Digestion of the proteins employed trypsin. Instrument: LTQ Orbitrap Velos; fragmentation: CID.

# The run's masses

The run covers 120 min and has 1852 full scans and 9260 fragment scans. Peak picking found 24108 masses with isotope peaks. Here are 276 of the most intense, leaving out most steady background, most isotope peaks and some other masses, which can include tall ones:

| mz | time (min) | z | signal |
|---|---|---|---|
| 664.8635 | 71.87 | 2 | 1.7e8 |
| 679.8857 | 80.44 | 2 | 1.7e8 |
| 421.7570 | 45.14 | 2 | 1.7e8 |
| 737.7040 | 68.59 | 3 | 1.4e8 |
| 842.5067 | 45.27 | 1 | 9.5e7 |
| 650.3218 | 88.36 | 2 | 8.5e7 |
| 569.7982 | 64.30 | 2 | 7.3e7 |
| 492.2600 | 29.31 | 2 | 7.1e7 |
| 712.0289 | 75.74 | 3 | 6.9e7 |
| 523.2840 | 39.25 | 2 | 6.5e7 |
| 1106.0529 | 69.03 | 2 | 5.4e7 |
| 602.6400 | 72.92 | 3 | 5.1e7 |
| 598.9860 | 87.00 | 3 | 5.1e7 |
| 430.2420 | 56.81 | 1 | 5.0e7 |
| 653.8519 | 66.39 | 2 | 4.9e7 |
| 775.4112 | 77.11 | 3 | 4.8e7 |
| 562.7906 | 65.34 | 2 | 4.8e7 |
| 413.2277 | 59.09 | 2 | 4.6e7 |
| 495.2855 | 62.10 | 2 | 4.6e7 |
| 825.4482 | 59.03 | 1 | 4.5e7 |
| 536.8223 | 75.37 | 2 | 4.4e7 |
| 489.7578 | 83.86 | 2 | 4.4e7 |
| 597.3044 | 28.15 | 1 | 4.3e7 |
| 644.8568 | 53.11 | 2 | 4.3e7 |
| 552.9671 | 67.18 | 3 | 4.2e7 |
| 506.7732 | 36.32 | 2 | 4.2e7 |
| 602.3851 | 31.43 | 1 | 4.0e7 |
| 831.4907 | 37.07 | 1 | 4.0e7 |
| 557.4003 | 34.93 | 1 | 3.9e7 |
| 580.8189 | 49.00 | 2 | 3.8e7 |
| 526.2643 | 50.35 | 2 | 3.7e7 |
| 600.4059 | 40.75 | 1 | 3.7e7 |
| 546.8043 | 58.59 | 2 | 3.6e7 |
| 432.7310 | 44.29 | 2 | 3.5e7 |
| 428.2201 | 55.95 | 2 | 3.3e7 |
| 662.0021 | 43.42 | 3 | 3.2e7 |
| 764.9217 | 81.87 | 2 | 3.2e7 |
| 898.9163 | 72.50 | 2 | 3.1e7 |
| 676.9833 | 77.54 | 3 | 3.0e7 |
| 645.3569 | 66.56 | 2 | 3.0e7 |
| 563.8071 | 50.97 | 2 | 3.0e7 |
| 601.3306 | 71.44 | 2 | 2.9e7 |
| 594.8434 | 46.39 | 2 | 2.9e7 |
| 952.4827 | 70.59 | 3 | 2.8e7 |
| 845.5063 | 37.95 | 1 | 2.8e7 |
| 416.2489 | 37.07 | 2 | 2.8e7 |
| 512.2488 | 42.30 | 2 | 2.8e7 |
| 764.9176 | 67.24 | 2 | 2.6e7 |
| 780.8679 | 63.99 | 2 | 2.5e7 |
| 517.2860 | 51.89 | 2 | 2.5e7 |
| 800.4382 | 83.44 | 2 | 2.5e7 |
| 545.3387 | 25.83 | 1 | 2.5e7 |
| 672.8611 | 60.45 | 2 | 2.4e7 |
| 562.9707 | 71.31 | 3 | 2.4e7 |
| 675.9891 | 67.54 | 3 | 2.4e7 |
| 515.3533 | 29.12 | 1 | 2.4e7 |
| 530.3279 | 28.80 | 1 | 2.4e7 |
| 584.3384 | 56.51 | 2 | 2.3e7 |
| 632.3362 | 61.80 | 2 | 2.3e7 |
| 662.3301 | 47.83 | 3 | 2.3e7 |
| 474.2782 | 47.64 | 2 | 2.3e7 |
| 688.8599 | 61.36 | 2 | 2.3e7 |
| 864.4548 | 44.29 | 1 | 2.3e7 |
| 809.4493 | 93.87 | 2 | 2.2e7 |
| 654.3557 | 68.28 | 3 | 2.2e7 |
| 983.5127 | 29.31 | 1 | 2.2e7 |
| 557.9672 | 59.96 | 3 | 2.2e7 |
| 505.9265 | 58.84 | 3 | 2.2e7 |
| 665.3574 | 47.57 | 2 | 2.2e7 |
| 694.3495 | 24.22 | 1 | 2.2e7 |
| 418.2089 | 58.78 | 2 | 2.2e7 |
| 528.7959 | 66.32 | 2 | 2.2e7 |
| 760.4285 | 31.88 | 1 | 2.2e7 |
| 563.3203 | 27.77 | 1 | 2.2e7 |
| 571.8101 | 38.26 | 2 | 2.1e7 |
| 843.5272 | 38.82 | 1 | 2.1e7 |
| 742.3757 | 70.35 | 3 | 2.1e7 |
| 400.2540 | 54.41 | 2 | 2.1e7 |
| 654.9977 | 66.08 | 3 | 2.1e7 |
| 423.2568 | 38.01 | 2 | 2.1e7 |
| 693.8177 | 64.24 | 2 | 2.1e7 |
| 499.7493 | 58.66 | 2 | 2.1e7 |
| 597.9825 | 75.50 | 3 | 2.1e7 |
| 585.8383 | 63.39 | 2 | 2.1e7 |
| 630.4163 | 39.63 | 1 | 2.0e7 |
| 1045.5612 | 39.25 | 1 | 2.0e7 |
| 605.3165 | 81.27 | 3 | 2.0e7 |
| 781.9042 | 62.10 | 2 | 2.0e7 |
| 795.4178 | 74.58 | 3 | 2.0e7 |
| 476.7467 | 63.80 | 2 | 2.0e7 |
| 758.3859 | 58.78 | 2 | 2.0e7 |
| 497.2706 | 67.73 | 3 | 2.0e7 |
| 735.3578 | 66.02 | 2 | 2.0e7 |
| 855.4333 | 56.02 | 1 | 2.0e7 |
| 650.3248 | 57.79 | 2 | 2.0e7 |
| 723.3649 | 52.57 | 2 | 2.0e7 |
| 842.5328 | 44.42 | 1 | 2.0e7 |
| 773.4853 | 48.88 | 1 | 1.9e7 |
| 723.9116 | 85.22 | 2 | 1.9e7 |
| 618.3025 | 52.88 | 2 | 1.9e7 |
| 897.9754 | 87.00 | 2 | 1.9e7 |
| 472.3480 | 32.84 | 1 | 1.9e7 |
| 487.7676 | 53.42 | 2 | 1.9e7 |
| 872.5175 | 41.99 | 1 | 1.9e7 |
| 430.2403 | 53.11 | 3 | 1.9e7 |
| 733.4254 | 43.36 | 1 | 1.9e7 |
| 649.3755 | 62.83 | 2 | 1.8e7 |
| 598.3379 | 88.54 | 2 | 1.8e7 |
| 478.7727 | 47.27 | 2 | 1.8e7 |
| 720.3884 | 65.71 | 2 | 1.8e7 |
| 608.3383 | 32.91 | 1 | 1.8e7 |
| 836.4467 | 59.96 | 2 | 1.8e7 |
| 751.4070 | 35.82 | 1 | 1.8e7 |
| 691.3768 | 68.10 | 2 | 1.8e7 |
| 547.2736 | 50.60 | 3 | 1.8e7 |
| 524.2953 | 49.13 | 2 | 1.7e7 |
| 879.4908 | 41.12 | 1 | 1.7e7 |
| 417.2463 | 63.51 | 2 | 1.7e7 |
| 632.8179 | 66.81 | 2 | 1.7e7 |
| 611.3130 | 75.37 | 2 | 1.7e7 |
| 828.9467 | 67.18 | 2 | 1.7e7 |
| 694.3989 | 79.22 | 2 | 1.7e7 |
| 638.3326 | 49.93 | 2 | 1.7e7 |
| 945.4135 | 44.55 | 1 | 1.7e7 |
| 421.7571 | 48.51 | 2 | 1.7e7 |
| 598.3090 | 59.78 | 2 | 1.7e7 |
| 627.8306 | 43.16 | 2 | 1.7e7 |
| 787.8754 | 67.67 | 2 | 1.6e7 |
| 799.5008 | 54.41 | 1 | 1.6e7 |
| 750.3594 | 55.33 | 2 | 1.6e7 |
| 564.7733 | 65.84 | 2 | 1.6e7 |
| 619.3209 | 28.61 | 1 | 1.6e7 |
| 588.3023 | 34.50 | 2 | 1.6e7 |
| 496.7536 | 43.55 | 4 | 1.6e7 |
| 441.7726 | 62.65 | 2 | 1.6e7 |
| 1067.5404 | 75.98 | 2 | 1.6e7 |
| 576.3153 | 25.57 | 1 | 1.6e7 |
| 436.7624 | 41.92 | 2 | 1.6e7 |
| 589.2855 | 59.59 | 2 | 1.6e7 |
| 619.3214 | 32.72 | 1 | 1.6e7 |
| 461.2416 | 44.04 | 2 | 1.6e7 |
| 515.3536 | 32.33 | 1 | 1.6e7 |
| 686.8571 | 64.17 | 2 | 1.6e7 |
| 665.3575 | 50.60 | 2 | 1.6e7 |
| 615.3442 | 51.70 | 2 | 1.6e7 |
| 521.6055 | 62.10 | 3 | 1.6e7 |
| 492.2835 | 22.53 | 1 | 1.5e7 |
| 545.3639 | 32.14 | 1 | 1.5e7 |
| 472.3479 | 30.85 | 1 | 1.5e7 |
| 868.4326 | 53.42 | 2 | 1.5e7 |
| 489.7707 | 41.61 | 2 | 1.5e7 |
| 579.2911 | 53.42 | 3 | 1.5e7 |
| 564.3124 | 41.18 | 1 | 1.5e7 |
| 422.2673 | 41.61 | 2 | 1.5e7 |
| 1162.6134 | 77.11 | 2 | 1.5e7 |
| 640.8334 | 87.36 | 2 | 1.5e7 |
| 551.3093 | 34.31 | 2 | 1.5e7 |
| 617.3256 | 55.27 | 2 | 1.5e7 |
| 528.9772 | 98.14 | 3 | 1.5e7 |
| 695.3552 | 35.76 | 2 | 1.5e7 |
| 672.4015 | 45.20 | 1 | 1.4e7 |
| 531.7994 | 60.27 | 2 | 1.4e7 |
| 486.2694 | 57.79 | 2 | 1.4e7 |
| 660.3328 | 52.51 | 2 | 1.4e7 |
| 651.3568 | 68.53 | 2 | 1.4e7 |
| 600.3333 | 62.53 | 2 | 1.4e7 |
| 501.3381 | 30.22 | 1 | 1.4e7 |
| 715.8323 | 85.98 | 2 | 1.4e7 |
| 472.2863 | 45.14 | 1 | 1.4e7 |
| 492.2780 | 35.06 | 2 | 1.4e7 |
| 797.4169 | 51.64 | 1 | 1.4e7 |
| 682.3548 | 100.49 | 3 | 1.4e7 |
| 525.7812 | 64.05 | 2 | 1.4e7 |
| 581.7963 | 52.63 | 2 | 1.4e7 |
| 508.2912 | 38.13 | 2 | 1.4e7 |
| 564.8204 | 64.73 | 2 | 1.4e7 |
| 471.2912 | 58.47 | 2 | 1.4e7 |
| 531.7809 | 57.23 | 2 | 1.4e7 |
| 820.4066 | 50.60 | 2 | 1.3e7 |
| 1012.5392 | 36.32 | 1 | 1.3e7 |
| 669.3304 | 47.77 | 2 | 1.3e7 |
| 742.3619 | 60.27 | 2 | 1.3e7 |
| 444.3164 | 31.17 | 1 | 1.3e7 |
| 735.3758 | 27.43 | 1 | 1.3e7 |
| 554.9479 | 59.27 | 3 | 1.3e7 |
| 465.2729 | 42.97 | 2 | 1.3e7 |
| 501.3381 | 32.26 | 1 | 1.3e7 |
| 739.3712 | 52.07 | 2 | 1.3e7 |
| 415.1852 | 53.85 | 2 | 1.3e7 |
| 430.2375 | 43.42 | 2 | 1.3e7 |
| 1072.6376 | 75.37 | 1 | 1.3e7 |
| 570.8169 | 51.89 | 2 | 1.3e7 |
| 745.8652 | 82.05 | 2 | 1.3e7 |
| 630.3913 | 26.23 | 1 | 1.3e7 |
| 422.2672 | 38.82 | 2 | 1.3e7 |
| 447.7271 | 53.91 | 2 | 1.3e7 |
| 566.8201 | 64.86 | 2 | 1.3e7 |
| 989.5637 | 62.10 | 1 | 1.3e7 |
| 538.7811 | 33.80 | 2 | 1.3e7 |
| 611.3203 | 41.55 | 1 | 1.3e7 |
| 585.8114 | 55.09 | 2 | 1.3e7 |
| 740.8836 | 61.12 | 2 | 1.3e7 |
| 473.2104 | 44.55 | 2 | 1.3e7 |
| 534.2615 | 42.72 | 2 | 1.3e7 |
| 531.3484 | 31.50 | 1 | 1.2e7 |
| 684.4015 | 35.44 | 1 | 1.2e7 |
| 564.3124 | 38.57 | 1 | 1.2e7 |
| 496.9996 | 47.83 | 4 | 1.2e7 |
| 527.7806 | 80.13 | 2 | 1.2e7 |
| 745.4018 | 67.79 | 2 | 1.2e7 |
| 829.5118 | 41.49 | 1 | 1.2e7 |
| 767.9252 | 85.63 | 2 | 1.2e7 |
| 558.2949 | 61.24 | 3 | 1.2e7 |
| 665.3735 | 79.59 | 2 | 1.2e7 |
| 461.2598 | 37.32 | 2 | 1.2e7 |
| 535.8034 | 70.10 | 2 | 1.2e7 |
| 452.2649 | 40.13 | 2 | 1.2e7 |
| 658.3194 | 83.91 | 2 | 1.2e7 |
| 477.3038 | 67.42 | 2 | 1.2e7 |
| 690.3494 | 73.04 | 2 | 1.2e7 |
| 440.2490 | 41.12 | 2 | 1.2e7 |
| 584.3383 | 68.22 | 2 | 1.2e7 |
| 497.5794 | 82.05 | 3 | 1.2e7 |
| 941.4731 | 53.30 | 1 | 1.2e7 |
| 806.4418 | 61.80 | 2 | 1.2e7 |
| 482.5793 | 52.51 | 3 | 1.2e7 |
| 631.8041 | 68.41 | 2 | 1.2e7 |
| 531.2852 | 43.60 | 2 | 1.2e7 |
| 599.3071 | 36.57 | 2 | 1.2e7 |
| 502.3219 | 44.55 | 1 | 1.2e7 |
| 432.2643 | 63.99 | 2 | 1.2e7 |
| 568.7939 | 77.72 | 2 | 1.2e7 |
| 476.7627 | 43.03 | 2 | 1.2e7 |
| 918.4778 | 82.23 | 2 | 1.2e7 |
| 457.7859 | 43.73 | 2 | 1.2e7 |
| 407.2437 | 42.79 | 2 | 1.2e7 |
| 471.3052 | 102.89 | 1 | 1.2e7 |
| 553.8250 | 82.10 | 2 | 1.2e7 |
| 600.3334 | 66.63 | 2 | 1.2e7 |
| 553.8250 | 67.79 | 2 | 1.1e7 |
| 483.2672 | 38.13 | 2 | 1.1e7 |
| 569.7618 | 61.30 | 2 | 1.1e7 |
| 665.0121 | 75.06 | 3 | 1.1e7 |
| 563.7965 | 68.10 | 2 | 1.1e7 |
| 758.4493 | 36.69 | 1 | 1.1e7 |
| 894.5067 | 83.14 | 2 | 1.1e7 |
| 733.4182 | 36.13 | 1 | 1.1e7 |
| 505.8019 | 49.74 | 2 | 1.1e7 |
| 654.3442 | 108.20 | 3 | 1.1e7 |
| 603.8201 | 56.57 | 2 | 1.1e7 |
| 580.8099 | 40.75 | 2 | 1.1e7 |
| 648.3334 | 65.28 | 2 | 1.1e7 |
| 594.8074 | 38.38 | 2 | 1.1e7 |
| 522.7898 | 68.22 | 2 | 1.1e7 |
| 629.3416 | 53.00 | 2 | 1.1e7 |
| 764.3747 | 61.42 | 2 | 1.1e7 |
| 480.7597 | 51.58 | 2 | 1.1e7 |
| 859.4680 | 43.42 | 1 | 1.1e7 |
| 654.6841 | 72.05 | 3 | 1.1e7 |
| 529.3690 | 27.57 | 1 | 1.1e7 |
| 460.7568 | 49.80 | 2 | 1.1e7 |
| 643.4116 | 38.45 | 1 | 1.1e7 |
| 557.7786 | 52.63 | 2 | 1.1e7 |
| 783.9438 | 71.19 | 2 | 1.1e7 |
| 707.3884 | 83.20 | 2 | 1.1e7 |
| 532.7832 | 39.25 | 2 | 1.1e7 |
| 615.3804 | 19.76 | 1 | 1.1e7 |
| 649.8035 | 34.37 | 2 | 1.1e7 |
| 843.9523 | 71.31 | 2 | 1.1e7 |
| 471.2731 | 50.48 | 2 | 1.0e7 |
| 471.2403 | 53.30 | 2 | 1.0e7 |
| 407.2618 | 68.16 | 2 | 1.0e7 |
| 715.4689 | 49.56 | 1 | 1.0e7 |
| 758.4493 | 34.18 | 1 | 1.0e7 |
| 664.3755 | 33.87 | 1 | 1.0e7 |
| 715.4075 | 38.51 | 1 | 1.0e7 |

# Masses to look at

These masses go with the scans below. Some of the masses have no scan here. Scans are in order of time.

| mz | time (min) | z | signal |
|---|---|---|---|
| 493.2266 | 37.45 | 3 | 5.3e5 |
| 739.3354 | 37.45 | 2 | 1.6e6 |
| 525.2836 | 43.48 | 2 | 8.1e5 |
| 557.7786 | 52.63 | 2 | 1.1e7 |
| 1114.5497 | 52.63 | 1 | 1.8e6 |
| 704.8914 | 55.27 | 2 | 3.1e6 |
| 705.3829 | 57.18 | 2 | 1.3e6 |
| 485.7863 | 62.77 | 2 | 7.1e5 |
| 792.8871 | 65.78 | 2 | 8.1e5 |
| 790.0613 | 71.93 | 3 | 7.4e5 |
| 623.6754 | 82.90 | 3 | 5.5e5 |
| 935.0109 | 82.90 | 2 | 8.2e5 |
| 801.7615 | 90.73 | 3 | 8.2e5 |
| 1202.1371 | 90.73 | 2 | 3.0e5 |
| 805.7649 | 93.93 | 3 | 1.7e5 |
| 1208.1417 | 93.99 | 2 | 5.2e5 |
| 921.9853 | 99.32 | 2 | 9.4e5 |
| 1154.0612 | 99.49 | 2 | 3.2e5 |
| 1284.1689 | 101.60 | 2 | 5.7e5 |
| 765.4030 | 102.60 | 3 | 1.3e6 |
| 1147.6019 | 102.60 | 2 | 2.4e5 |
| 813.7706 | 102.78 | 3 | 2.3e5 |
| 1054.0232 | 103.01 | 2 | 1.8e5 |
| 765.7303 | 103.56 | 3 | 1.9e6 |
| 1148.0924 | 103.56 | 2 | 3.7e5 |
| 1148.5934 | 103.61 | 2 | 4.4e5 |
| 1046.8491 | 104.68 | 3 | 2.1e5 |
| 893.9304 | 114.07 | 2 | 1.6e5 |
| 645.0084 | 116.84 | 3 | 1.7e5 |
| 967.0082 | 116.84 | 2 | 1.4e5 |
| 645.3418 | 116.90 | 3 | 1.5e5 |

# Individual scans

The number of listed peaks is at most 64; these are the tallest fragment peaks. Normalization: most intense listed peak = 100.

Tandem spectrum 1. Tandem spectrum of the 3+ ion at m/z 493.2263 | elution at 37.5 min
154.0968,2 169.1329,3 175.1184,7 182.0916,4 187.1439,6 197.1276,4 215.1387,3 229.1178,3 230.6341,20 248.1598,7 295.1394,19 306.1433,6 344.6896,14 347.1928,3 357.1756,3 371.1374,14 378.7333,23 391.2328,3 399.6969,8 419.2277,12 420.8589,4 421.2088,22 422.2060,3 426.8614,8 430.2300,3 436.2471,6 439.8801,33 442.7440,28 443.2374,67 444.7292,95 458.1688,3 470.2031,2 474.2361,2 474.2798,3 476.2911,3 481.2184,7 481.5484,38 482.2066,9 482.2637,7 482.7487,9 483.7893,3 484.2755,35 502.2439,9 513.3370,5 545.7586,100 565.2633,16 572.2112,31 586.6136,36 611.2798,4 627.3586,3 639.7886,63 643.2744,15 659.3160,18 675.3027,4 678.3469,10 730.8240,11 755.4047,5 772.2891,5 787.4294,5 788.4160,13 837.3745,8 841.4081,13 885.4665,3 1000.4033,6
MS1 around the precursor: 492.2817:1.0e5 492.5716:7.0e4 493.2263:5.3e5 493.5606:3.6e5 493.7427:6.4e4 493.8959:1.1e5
Fragment assignments:
mz,ion
175.1184,y1
182.0916,b2-H2O
229.1178,ID internal
230.6341,y3++
344.6896,y5++
371.1374,b4-NH3
426.8614,y11+++
443.2374,y3-NH3
444.7292,y7++
458.1688,b5-NH3
502.2439,y8++
545.7586,y9++
572.2112,b6-H2O
611.2798,y10++
639.7886,y11++
643.2744,b12-H2O++
675.3027,y12++
772.2891,b8-H2O
1000.4033,b10-H2O
Peptide candidates:
#1 QAGMSDAEIDRER: 99%

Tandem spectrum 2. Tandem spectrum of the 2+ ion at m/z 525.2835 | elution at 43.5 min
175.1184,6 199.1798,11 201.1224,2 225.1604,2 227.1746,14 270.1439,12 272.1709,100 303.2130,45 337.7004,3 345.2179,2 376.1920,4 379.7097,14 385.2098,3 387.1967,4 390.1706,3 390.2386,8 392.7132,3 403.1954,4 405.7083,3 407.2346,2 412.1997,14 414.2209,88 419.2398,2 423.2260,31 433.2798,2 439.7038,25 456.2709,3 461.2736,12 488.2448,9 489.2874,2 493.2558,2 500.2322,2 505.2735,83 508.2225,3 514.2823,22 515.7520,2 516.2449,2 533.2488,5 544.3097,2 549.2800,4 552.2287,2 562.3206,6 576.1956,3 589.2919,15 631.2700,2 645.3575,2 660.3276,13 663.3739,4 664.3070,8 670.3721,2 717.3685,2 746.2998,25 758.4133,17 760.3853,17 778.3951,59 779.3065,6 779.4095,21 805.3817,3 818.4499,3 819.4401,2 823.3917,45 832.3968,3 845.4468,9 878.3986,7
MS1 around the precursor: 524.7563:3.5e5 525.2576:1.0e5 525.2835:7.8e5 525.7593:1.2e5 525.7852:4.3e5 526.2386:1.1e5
Fragment assignments:
mz,ion
175.1184,y1
199.1798,a2
227.1746,b2
272.1709,y2
387.1967,y3
390.2386,b3
403.1954,y7-H2O++
412.1997,y7++
433.2798,a4
461.2736,b4
488.2448,y4
544.3097,b5-H2O
562.3206,b5
589.2919,y5
645.3575,b6-H2O
660.3276,y6
663.3739,b6
760.3853,b7-H2O
778.3951,b7
805.3817,y7-H2O
823.3917,y7
Peptide candidates:
#1 ILYATTDPR: 99%

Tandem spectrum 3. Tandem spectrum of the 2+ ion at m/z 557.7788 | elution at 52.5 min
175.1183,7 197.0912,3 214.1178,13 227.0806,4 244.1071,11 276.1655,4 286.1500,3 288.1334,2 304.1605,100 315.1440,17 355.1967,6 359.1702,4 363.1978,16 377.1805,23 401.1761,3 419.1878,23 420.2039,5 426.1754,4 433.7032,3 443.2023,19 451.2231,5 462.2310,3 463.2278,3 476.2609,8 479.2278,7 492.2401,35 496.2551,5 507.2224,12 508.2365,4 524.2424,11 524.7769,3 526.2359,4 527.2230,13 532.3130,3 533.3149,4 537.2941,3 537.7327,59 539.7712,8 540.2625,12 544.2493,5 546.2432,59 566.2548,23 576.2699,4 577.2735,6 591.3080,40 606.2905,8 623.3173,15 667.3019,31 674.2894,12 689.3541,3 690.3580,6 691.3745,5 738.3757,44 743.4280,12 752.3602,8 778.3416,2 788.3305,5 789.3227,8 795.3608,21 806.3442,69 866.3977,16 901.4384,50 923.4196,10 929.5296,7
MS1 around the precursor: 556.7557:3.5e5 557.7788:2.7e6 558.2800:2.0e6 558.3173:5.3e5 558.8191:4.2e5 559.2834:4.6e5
Fragment assignments:
mz,ion
175.1183,y1
197.0912,b2-NH3
214.1178,b2
276.1655,y2
359.1702,b3-H2O
363.1978,y3
377.1805,b3
451.2231,y7++
492.2401,y4
507.2224,b4-NH3
591.3080,y5
606.2905,b5-NH3
623.3173,b5
738.3757,y6
752.3602,b6
901.4384,y7
923.4196,b8-NH3
Peptide candidates:
#1 VNYFVESTR: 99%

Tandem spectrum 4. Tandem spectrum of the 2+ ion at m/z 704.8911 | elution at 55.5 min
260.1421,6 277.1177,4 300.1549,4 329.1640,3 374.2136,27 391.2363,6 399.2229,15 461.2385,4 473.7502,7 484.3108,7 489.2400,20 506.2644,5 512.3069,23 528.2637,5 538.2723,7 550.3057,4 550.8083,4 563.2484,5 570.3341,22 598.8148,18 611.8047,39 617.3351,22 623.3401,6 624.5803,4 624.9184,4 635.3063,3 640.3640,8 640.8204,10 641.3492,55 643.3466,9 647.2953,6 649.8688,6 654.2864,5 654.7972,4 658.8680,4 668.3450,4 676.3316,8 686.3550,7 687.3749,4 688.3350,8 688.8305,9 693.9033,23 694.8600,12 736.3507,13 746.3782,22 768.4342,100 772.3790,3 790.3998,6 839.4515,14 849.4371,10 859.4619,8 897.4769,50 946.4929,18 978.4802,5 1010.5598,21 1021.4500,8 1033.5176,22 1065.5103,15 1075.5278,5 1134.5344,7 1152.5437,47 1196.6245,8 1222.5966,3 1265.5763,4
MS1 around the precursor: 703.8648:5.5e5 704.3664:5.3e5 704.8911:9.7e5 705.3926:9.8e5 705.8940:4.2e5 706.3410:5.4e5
Fragment assignments:
mz,ion
300.1549,GEI internal
399.2229,b4
484.3108,a5
512.3069,b5
570.3341,y5
598.8148,y11++
623.3401,b6-H2O
641.3492,b6
768.4342,y7
839.4515,b8
897.4769,y8
1010.5598,y9
1196.6245,y11
Peptide candidates:
#1 IVGEIQ(deam)PTPGQLR: 80%

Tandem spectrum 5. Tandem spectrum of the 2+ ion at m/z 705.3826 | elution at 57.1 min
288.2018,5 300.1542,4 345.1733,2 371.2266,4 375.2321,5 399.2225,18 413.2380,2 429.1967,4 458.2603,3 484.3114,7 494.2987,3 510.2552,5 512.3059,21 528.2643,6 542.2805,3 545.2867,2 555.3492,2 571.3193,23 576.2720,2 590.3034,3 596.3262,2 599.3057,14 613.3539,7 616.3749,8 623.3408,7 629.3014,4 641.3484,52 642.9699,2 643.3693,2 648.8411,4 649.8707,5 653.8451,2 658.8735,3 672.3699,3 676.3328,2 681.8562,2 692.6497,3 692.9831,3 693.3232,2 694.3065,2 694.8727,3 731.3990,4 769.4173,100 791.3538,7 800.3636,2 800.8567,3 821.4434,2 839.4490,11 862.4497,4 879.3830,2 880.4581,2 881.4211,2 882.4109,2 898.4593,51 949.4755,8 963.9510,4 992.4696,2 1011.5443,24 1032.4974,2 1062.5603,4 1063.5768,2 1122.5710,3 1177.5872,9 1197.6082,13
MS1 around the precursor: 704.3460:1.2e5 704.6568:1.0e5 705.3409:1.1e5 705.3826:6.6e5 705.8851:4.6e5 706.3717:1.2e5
Fragment assignments:
mz,ion
288.2018,y2
300.1542,GEI internal
371.2266,a4
399.2225,b4
429.1967,GEIQ(deam) internal
484.3114,a5
494.2987,b5-H2O
512.3059,b5
571.3193,y5
590.3034,y11-H2O++
599.3057,y11++
613.3539,a6
623.3408,b6-H2O
641.3484,b6
648.8411,y12++
672.3699,y6
769.4173,y7
821.4434,b8-H2O
839.4490,b8
898.4593,y8
1011.5443,y9
1122.5710,b11
1197.6082,y11
Peptide candidates:
#1 IVGEIQ(deam)PTPGQ(deam)LR: 99%

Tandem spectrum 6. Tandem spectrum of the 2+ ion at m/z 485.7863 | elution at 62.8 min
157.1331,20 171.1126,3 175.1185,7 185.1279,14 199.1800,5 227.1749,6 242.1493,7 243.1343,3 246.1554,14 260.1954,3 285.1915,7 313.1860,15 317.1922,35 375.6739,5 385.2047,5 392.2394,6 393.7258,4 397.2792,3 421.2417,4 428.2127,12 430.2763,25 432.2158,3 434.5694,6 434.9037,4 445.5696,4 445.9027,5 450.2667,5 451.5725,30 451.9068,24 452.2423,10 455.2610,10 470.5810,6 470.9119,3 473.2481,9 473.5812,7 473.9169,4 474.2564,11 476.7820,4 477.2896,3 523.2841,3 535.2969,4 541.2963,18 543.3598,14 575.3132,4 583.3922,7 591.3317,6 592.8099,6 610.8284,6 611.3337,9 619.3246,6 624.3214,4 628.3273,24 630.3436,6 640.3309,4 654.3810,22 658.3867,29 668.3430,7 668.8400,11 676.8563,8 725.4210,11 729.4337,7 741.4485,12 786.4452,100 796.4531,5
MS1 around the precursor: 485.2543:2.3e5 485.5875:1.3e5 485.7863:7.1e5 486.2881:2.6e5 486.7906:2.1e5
Fragment assignments:
mz,ion
157.1331,a2
171.1126,LG internal
175.1185,y1
185.1279,b2
199.1800,LL-CO internal
227.1749,LL internal
242.1493,b3
246.1554,y2
285.1915,a4
313.1860,b4
317.1922,y3
393.7258,y8++
428.2127,b5
430.2763,y4
450.2667,y9++
476.7820,p-H2O++
523.2841,b6-H2O
541.2963,b6
543.3598,y5
654.3810,b7
658.3867,y6
725.4210,b8
786.4452,y8
796.4531,b9
Peptide candidates:
#1 ALGAN(deam)LLAAR: 99%

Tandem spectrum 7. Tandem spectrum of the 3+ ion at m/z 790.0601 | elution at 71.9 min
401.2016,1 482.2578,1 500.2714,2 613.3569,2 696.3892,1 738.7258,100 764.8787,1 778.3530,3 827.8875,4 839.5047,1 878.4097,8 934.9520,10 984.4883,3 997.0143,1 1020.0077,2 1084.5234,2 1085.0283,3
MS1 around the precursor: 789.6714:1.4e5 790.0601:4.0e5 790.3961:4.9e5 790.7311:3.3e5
Fragment assignments:
mz,ion
401.2016,b4
482.2578,b5-H2O
500.2714,b5
613.3569,b6
696.3892,b7-H2O
778.3530,y13++
827.8875,y14++
878.4097,y15++
934.9520,y16++
984.4883,y17++
1020.0077,y18++
1084.5234,y19++
1085.0283,y19++ iso1
Peptide candidates:
#1 VTEAVITVPAYFNDAQ(deam)RQ(deam)DTK: 40%
#2 VTEAVITVPAYFN(deam)DAQRQ(deam)DTK: 20%
#3 VTEAVITVPAYFN(deam)DAQ(deam)RQDTK: 20%

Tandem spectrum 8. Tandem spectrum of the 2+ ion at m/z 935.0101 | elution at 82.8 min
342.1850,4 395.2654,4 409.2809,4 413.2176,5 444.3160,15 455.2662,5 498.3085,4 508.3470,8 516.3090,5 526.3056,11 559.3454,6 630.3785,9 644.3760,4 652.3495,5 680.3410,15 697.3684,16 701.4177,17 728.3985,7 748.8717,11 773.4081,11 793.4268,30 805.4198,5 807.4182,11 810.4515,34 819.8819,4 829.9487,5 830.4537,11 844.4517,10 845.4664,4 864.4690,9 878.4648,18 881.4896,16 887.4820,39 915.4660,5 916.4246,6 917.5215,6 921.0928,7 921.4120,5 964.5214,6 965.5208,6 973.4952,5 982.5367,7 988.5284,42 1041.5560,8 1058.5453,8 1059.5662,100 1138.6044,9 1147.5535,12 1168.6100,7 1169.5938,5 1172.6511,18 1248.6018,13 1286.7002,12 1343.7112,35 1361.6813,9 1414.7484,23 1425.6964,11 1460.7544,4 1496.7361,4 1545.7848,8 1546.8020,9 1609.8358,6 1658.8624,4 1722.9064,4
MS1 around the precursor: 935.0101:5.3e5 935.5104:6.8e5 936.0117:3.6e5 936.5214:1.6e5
Fragment assignments:
mz,ion
342.1850,PLM internal
413.2176,PLMA internal
444.3160,y4
455.2662,b4
498.3085,a5
526.3056,b5
559.3454,y5
630.3785,y6
680.3410,b7-NH3
697.3684,b7
701.4177,y7
773.4081,y16++
793.4268,b8-NH3
810.4515,b8
829.9487,y17++
830.4537,y8
864.4690,b9-NH3
878.4648,y18++
881.4896,b9
887.4820,y9
964.5214,b10-H2O
965.5208,b10-NH3
982.5367,b10
988.5284,y10
1041.5560,y11-H2O
1059.5662,y11
1168.6100,b12
1172.6511,y12
1286.7002,y13
1343.7112,y14
1414.7484,y15
1425.6964,b15
1496.7361,b16
1545.7848,y16
1609.8358,b17
1658.8624,y17
1722.9064,b18
Peptide candidates:
#1 LPLMAGNIATGEAADALIK: 99%

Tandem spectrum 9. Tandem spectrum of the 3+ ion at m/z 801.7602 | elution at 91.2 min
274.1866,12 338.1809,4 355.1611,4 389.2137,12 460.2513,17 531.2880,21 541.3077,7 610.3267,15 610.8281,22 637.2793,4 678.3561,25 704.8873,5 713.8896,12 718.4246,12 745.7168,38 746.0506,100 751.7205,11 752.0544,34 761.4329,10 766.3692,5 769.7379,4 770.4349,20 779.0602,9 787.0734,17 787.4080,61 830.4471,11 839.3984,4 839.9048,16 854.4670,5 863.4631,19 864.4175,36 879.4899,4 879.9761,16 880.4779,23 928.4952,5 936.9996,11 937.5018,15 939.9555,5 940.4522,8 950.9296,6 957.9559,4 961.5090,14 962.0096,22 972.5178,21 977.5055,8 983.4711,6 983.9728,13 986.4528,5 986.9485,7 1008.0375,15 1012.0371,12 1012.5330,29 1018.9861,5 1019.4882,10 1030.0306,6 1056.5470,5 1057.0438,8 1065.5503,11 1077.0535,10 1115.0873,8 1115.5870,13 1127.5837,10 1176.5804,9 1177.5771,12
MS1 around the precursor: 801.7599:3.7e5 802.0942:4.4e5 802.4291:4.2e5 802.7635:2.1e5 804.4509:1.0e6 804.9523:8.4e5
Fragment assignments:
mz,ion
274.1866,y2
389.2137,y3
460.2513,y4
531.2880,y5
678.3561,y6
704.8873,b13-H2O++
713.8896,b13++
761.4329,b14-H2O++
770.4349,b14++
854.4670,b16-H2O++
863.4631,b16++
864.4175,y8
928.4952,b17-NH3++
936.9996,b17++
937.5018,b17++ iso1
972.5178,b18++
977.5055,y9
1008.0375,b19++
1056.5470,b10
1057.0438,b20-NH3++
1065.5503,b20++
1115.0873,b21++
1115.5870,b21++ iso1
Peptide candidates:
#1 QTIITLSSPDKELLGQ(deam)FAADVR: 90%

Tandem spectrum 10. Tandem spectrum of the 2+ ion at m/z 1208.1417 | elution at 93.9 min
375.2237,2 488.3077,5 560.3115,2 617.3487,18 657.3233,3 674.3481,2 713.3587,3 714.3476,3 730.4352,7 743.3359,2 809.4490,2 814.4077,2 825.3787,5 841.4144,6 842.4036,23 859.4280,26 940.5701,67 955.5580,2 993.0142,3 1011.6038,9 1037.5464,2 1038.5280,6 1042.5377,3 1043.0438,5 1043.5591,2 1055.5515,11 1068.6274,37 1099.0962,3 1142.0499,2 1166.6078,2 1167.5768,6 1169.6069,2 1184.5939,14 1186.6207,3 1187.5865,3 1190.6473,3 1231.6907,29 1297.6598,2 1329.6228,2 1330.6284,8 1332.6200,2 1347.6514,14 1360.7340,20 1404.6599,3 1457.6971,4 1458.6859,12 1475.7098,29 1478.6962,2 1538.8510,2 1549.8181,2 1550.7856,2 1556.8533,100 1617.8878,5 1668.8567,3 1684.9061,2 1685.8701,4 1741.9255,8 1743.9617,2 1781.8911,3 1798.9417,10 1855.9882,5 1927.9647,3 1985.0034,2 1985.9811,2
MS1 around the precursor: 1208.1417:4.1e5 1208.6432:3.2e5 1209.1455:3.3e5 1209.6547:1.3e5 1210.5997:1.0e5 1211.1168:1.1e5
Fragment assignments:
mz,ion
375.2237,y3
488.3077,y4
560.3115,b5
617.3487,y5
657.3233,b6-NH3
674.3481,b6
713.3587,b7-H2O
714.3476,b7-NH3
730.4352,y6
841.4144,b8-H2O
842.4036,b8-NH3
859.4280,b8
940.5701,y8
993.0142,y18++
1011.6038,y9
1037.5464,b10-H2O
1038.5280,b10-NH3
1042.5377,y19++
1043.0438,y19++ iso1
1055.5515,b10
1068.6274,y10
1099.0962,y20++
1167.5768,b11-NH3
1184.5939,b11
1231.6907,y11
1330.6284,b12-NH3
1347.6514,b12
1360.7340,y12
1404.6599,b13
1457.6971,b14-H2O
1458.6859,b14-NH3
1475.7098,b14
1538.8510,y14-H2O
1556.8533,y14
1684.9061,y15
1685.8701,b16
1741.9255,y16
1781.8911,b17-NH3
1798.9417,b17
1855.9882,y17
1927.9647,b18
1985.0034,y18
Peptide candidates:
#1 AFLVENGQPVEYGAPLIEIDLK: 99%

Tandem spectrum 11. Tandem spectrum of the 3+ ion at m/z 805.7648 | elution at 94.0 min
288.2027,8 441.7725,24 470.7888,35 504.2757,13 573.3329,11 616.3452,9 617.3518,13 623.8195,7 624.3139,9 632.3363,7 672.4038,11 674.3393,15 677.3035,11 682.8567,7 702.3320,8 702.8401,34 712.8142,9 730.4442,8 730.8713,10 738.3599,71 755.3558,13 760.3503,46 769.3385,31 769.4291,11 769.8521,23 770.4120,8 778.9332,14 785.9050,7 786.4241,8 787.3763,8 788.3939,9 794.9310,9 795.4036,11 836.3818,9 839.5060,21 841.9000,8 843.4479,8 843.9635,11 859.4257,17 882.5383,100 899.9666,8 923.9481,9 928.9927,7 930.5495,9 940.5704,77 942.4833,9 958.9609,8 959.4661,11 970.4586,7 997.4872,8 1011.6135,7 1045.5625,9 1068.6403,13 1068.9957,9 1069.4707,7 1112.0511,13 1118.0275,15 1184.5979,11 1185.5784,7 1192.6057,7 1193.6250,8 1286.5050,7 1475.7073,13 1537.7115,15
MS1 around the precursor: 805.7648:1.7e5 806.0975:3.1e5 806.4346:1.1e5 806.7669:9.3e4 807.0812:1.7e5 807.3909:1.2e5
The same neutral mass as scan 10, in a different charge state and at about the same time. Shared peaks include that scan's b8, b11, b14, y5, y6, y8, y9 and y10.
Fragment assignments:
mz,ion
470.7888,y8++
616.3452,y11++
617.3518,y5
674.3393,b6
730.4442,y6
770.4120,y14-NH3++
778.9332,y14++
859.4257,b8
940.5704,y8
1011.6135,y9
1068.6403,y10
1184.5979,b11
1475.7073,b14
Peptide candidates:
#1 AFLVENGQPVEYGAPLIEIDLK: 90%

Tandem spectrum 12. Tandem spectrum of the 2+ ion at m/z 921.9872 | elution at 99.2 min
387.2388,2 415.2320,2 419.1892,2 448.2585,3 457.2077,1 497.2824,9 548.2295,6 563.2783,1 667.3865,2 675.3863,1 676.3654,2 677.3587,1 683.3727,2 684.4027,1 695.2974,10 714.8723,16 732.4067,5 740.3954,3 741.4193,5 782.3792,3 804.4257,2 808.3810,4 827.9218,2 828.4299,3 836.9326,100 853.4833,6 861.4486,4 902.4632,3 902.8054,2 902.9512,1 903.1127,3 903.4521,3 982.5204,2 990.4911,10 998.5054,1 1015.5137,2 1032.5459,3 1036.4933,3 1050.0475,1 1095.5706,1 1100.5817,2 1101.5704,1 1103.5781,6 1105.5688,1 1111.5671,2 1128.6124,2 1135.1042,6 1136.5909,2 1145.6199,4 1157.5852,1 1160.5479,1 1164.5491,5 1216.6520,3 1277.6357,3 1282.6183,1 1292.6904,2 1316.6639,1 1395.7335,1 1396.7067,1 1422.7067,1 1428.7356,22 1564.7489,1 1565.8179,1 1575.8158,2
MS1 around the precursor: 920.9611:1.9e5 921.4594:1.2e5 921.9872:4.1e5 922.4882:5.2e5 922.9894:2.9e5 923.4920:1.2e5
Fragment assignments:
mz,ion
387.2388,a4
415.2320,b4
448.2585,y4
457.2077,PFPD internal
675.3863,y6
683.3727,PFPDLI internal
714.8723,y13++
732.4067,y7
740.3954,b7
827.9218,y15-H2O++
828.4299,y15-NH3++
836.9326,y15++
853.4833,b8
861.4486,y8
982.5204,b9
990.4911,y9
1103.5781,y10
1111.5671,b10
1216.6520,y11
1282.6183,b12
1428.7356,y13
1565.8179,b15
1575.8158,y14
Peptide candidates:
#1 GLPFPDLIEEGNLGLMK: 99%

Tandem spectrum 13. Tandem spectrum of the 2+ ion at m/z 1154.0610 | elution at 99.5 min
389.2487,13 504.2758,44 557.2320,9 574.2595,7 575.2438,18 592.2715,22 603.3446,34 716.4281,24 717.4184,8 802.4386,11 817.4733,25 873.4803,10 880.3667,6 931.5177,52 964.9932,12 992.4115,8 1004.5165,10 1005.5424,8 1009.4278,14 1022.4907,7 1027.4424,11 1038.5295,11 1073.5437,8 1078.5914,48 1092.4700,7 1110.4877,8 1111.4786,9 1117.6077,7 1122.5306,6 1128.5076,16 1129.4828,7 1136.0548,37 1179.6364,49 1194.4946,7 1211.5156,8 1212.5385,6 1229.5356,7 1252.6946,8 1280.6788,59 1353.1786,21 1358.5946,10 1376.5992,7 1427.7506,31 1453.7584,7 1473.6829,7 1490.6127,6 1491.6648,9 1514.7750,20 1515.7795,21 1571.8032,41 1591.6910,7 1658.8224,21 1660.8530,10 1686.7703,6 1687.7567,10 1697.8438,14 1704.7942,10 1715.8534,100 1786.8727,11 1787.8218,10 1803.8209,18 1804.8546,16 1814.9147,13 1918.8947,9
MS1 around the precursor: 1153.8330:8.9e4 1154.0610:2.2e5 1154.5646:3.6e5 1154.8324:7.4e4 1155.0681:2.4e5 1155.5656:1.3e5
Fragment assignments:
mz,ion
389.2487,y3
504.2758,y4
574.2595,b6-H2O
575.2438,b6-NH3
592.2715,b6
603.3446,y5
716.4281,y6
817.4733,y7
880.3667,b10
931.5177,y8
964.9932,y18++
1009.4278,b11-H2O
1027.4424,b11
1038.5295,y19++
1078.5914,y9
1110.4877,b12-H2O
1111.4786,b12-NH3
1128.5076,b12
1179.6364,y10
1211.5156,b13-H2O
1229.5356,b13
1280.6788,y11
1358.5946,b14-H2O
1376.5992,b14
1427.7506,y12
1514.7750,y13
1515.7795,y13 iso1
1571.8032,y14
1591.6910,b16
1658.8224,y15
1686.7703,b17-H2O
1687.7567,b17-NH3
1697.8438,y16-H2O
1704.7942,b17
1715.8534,y16
1803.8209,b18
1814.9147,y17
1918.8947,b19
Peptide candidates:
#1 SGSFNVGSGSFTTFNTLVDTLR: 99%

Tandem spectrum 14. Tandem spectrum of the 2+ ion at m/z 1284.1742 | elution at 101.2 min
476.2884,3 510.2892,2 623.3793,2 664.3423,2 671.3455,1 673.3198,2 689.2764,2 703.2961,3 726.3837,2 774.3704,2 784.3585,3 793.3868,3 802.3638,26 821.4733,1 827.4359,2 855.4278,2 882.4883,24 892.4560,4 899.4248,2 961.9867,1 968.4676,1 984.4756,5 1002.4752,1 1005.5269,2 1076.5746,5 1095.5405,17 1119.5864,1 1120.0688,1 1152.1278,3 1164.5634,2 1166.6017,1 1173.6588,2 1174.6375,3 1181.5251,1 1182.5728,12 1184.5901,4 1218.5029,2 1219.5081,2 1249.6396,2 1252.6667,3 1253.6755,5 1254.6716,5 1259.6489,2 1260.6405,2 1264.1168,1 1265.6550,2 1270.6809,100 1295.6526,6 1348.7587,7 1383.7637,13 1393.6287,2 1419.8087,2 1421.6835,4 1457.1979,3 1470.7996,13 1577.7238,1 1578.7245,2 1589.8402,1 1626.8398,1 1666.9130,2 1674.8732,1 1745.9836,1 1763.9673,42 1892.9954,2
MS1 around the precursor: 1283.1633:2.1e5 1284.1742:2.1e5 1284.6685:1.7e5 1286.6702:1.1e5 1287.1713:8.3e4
Fragment assignments:
mz,ion
510.2892,PAIVE internal
664.3423,y6
673.3198,b6
774.3704,a7
784.3585,b7-H2O
793.3868,y7
802.3638,b7
882.4883,y17++
892.4560,y8
899.4248,b8
1005.5269,y9
1076.5746,y10
1095.5405,b10
1119.5864,y21++
1164.5634,b11-H2O
1182.5728,b11
1252.6667,y12-H2O
1253.6755,y12-H2O iso1
1254.6716,y12-H2O iso2
1270.6809,y12
1295.6526,b12
1383.7637,y13
1470.7996,y14
1666.9130,y16
1763.9673,y17
1892.9954,y18
Peptide candidates:
#1 VVELCEEPPVSIPPAIVEMSTIGR at M+2: 99%

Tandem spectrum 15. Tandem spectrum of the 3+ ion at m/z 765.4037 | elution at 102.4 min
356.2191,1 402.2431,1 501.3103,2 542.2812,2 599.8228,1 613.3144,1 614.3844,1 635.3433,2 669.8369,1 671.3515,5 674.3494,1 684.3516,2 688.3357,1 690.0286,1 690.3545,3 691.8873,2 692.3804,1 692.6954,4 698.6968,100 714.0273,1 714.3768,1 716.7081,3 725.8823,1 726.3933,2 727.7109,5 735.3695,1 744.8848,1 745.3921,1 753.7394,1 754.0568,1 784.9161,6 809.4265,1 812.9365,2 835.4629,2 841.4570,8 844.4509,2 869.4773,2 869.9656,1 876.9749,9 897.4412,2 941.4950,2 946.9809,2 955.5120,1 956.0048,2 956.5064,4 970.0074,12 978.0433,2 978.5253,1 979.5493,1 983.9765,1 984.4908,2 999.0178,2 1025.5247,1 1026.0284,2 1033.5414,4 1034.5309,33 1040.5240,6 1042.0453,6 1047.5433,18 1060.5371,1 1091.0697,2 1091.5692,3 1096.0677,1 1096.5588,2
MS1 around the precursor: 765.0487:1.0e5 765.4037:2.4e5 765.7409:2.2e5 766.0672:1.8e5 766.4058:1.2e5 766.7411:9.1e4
Fragment assignments:
mz,ion
402.2431,y3
501.3103,y4
698.6968,y20+++
725.8823,b15++
727.7109,y21+++
812.9365,y15++
844.4509,y7
869.4773,y16++
897.4412,b18++
946.9809,b19++
955.5120,y18++
999.0178,y19++
1047.5433,y20++
1060.5371,b21++
1091.0697,y21++
1091.5692,y21++ iso1
Peptide candidates:
#1 ISPSGDLSGSVHSLLDDLVQVR: 90%

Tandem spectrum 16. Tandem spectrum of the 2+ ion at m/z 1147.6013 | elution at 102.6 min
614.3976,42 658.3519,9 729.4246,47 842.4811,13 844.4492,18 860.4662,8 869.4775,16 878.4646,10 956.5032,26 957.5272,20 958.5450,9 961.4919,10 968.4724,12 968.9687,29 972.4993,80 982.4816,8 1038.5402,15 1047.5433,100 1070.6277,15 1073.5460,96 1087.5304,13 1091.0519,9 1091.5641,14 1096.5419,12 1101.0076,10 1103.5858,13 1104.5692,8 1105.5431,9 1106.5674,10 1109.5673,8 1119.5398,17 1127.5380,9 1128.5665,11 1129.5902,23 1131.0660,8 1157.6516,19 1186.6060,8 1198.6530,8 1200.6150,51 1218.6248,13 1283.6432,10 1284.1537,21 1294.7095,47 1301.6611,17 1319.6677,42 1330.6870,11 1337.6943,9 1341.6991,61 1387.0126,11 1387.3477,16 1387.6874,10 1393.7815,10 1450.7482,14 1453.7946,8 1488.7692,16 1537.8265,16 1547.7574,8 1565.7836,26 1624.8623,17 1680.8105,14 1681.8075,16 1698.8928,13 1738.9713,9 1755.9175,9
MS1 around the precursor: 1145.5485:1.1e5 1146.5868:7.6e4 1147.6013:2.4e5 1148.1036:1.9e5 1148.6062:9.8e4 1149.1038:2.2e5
Same neutral mass as scan 15, in a different charge state and at about the same time. The peaks in common include that scan's y7, y16++, y20++ and y21++.
Fragment assignments:
mz,ion
614.3976,y5
729.4246,y6
844.4492,y7
860.4662,y16-H2O++
869.4775,y16++
957.5272,y8
982.4816,b11-H2O
1038.5402,y20-H2O++
1047.5433,y20++
1070.6277,y9
1091.0519,y21++
1119.5398,b12-H2O
1157.6516,y10
1294.7095,y11
1319.6677,b14-H2O
1393.7815,y12
1450.7482,b15
1537.8265,y14
1547.7574,b16-H2O
1565.7836,b16
1624.8623,y15
1680.8105,b17
1681.8075,b17 iso1
Peptide candidates:
#1 ISPSGDLSGSVHSLLDDLVQVR: 99%

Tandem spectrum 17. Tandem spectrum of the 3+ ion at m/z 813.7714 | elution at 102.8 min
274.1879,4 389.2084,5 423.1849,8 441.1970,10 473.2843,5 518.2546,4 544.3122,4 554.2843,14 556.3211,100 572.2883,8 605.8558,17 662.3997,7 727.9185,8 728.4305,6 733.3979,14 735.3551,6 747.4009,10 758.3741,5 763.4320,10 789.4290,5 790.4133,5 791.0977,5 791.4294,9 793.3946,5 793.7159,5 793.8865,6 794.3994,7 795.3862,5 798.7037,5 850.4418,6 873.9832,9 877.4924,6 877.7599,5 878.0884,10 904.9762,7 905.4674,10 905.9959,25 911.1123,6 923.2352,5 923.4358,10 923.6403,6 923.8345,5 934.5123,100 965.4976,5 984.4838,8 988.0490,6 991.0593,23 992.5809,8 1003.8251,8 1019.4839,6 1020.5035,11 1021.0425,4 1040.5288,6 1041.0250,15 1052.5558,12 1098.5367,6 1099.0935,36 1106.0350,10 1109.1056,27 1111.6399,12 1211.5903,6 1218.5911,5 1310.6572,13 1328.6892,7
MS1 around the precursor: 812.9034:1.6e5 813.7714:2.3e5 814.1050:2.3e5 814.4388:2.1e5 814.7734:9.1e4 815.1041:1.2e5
Fragment assignments:
mz,ion
441.1970,b4-H2O
554.2843,b5-H2O
556.3211,y10++
572.2883,b5
605.8558,y11++
662.3997,y12++
727.9185,y13++
763.4320,y14++
877.4924,y16++
905.9959,y17++
934.5123,y18++
991.0593,y19++
1099.0935,y21++
1111.6399,y10
1211.5903,b12-H2O
1310.6572,b13-H2O
1328.6892,b13
Peptide candidates:
#1 EISELGGDLAMLVPPTVEEALKK: 90%

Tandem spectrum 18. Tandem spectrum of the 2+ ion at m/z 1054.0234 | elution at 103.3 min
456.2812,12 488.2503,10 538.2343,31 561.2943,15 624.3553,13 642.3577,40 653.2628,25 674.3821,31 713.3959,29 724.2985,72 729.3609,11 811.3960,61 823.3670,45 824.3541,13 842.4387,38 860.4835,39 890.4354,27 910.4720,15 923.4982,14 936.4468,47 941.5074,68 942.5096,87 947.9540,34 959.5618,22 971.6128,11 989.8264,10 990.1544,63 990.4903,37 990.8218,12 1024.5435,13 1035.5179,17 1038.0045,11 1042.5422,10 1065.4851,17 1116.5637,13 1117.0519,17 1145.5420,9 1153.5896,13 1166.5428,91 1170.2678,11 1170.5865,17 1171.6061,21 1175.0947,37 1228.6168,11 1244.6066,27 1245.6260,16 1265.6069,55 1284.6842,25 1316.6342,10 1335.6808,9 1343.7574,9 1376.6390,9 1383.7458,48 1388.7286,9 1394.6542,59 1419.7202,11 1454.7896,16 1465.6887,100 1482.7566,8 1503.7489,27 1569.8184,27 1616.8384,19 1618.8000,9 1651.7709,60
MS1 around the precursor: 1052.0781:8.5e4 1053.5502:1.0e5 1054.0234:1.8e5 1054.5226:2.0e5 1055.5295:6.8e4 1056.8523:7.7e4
Fragment assignments:
mz,ion
456.2812,b4
538.2343,y4
624.3553,b5-H2O
642.3577,b5
653.2628,y5
713.3959,b6
724.2985,y6
823.3670,y7
842.4387,b7
890.4354,y15++
923.4982,b8-H2O
936.4468,y8
941.5074,b8
947.9540,y16++
1024.5435,b9-H2O
1042.5422,b9
1065.4851,y9
1153.5896,b10-H2O
1166.5428,y10
1171.6061,b10
1265.6069,y11
1284.6842,b11
1376.6390,y12-H2O
1383.7458,b12
1394.6542,y12
1454.7896,b13
1465.6887,y13
1569.8184,b14
1651.7709,y14
Peptide candidates:
#1 VIDKWAQ(deam)VTELVADEMMK: 99%

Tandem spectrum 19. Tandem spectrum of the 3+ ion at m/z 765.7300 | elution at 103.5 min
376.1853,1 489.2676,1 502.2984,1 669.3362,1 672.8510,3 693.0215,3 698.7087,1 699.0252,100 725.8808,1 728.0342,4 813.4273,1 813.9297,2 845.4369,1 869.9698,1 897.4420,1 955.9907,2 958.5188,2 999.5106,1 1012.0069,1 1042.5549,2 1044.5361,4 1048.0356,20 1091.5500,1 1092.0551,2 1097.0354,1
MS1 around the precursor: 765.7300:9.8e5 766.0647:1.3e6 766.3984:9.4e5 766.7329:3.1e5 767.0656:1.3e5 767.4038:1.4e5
Compared with scan 15, the neutral mass is about 0.98 Da heavier. Recurring here: scan 15's b15++ and b18++. Moved by the same mass, divided by the ion's charge: that scan's y4 to 502.2984, y7 to 845.4369, y15++ to 813.4273, y16++ to 869.9698, y18++ to 955.9907.
Fragment assignments:
mz,ion
502.2984,y4
669.3362,b14++
699.0252,y20+++
725.8808,b15++
728.0342,y21+++
813.4273,y15++
813.9297,y15++ iso1
845.4369,y7
869.9698,y16++
897.4420,b18++
955.9907,y18++
958.5188,y8
999.5106,y19++
1048.0356,y20++
1091.5500,y21++
1092.0551,y21++ iso1
Peptide candidates:
#1 ISPSGDLSGSVHSLLDDLVQ(deam)VR: 85%

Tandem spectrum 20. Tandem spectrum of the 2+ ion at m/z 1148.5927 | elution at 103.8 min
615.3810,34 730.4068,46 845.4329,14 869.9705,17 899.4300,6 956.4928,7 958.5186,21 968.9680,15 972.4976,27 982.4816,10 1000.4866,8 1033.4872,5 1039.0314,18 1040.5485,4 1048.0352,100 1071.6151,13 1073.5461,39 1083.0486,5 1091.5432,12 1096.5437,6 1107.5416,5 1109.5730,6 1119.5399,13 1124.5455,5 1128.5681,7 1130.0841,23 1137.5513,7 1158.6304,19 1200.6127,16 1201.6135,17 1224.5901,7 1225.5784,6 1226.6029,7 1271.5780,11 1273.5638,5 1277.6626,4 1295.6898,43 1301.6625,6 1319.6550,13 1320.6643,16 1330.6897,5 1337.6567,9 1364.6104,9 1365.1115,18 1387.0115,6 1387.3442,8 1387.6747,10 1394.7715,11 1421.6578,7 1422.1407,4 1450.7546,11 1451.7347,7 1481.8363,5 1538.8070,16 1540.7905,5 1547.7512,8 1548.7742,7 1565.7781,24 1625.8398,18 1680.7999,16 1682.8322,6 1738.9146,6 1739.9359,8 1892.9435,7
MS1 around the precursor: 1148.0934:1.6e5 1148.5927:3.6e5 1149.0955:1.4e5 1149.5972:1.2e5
Fragment assignments:
mz,ion
615.3810,y5
730.4068,y6
845.4329,y7
869.9705,y16++
958.5186,y8
972.4976,a11
982.4816,b11-H2O
1000.4866,b11
1039.0314,y20-H2O++
1048.0352,y20++
1071.6151,y9
1083.0486,y21-NH3++
1091.5432,y21++
1119.5399,b12-H2O
1137.5513,b12
1158.6304,y10
1224.5901,b13
1277.6626,y11-H2O
1295.6898,y11
1319.6550,b14-H2O
1320.6643,b14-H2O iso1
1337.6567,b14
1394.7715,y12
1450.7546,b15
1538.8070,y14
1547.7512,b16-H2O
1565.7781,b16
1625.8398,y15
1680.7999,b17
1738.9146,y16
1892.9435,b19
Peptide candidates:
#1 ISPSGDLSGSVHSLLDDLVQ(deam)VR at M+1: 70%

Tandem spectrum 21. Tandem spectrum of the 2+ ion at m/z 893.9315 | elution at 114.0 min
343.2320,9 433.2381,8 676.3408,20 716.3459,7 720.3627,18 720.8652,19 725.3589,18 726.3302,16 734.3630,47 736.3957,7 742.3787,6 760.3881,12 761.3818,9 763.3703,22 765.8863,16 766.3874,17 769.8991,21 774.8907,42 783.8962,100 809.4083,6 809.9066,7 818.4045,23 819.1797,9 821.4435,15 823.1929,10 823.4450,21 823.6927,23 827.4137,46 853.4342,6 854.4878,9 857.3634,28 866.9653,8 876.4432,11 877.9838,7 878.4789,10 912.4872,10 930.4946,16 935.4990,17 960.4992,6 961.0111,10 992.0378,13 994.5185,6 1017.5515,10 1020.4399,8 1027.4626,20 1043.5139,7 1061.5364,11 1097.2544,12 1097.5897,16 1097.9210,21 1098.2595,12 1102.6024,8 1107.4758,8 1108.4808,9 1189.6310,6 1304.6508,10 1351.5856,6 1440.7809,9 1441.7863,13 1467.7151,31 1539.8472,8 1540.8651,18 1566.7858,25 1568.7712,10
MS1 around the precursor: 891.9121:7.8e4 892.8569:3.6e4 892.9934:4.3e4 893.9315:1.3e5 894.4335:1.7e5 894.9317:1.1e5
Fragment assignments:
mz,ion
725.3589,b13-H2O++
726.3302,y6
734.3630,b13++
742.3787,b7-H2O
760.3881,b7
774.8907,b14-H2O++
783.8962,b14++
818.4045,b15-H2O++
827.4137,b15++
857.3634,y7
912.4872,b9-H2O
930.4946,b9
1027.4626,y9
1043.5139,b10-H2O
1061.5364,b10
1189.6310,b11
1304.6508,b12
1467.7151,b13
1566.7858,b14
Peptide candidates:
#1 STVDMLLGIMKDYVSD: 99%

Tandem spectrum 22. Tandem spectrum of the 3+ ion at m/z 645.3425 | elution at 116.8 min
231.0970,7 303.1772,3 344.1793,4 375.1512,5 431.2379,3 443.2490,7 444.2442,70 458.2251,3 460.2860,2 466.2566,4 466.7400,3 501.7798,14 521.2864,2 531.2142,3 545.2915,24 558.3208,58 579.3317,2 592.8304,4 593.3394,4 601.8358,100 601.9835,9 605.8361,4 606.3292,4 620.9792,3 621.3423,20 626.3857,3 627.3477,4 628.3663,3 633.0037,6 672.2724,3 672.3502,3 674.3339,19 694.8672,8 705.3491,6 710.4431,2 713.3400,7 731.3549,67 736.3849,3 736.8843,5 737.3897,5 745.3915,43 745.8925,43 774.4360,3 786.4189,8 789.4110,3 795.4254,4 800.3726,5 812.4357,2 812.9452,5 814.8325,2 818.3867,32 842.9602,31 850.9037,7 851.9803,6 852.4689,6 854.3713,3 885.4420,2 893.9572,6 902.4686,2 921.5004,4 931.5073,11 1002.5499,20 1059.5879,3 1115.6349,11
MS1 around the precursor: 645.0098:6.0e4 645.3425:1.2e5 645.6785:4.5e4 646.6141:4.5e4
Fragment assignments:
mz,ion
231.0970,b2
344.1793,b3
375.1512,SGET internal
443.2490,b4
444.2442,y4
545.2915,y5
605.8361,y12-H2O++
606.3292,y12-NH3++
674.3339,y6
705.3491,b6
713.3400,y7-H2O
731.3549,y7
736.8843,y14-H2O++
737.3897,y14-H2O++ iso1
745.8925,y14++
786.4189,y15-H2O++
795.4254,y15++
800.3726,y8-H2O
818.3867,y8
842.9602,y16-H2O++
931.5073,b8
1002.5499,b9
1115.6349,b10
Peptide candidates:
#1 TELVDFLLALSGETPAEK at M+1: 99%

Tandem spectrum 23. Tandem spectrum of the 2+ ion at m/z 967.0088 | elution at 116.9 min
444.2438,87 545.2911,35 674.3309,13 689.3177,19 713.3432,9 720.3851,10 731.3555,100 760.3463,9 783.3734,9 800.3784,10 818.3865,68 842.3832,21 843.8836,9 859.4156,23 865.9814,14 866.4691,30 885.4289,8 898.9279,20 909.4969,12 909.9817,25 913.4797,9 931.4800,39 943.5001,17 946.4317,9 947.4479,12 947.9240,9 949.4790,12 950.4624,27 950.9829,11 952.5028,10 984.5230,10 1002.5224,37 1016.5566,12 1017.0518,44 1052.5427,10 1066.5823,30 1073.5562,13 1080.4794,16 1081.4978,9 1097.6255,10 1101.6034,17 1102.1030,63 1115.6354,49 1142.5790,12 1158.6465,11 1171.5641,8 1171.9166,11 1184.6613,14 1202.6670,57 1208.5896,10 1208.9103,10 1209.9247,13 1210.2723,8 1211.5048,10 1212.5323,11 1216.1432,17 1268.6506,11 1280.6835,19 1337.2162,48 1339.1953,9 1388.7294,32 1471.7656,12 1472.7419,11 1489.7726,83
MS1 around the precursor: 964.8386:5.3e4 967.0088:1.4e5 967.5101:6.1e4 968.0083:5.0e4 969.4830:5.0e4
Fragment assignments:
mz,ion
444.2438,y4
545.2911,y5
674.3309,y6
713.3432,y7-H2O
731.3555,y7
800.3784,y8-H2O
818.3865,y8
931.4800,y9
1097.6255,b10-H2O
1115.6354,b10
1184.6613,b11-H2O
1202.6670,b11
1388.7294,b13
1471.7656,b14-H2O
1472.7419,y14-H2O
1489.7726,b14
Peptide candidates:
#1 TELVDFLLALSGETPAEK: 90%

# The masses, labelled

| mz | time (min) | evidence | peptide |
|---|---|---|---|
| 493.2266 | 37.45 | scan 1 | QAGMSDAEIDRER |
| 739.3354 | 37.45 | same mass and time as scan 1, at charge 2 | QAGMSDAEIDRER |
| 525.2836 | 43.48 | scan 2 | ILYATTDPR |
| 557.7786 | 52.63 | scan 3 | VNYFVESTR |
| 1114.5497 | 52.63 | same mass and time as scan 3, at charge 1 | VNYFVESTR |
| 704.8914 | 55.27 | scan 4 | IVGEIQ(deam)PTPGQLR (uncertain) |
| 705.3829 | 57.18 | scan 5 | IVGEIQ(deam)PTPGQ(deam)LR |
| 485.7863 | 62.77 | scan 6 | ALGAN(deam)LLAAR |
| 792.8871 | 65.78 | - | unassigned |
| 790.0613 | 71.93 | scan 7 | VTEAVITVPAYFNDAQ(deam)RQ(deam)DTK (site uncertain) |
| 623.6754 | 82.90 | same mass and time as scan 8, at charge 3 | LPLMAGNIATGEAADALIK |
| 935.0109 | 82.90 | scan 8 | LPLMAGNIATGEAADALIK |
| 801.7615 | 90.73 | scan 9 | QTIITLSSPDKELLGQ(deam)FAADVR |
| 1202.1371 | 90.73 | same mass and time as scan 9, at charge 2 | QTIITLSSPDKELLGQ(deam)FAADVR |
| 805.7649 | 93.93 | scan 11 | AFLVENGQPVEYGAPLIEIDLK |
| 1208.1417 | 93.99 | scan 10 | AFLVENGQPVEYGAPLIEIDLK |
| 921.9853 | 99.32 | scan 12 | GLPFPDLIEEGNLGLMK |
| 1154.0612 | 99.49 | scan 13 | SGSFNVGSGSFTTFNTLVDTLR |
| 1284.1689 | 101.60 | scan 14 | VVELCEEPPVSIPPAIVEMSTIGR at M+2 |
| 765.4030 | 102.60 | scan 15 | ISPSGDLSGSVHSLLDDLVQVR |
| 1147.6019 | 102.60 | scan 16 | ISPSGDLSGSVHSLLDDLVQVR |
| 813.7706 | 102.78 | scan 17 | EISELGGDLAMLVPPTVEEALKK |
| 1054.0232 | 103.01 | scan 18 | VIDKWAQ(deam)VTELVADEMMK |
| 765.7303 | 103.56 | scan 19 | ISPSGDLSGSVHSLLDDLVQ(deam)VR |
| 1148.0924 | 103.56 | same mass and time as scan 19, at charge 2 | ISPSGDLSGSVHSLLDDLVQ(deam)VR |
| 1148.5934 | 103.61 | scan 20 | ISPSGDLSGSVHSLLDDLVQ(deam)VR at M+1 (uncertain) |
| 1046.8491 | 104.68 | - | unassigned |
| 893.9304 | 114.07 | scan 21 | STVDMLLGIMKDYVSD |
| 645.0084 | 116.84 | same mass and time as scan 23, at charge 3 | TELVDFLLALSGETPAEK |
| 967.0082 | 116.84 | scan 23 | TELVDFLLALSGETPAEK |
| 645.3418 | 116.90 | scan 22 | TELVDFLLALSGETPAEK at M+1 |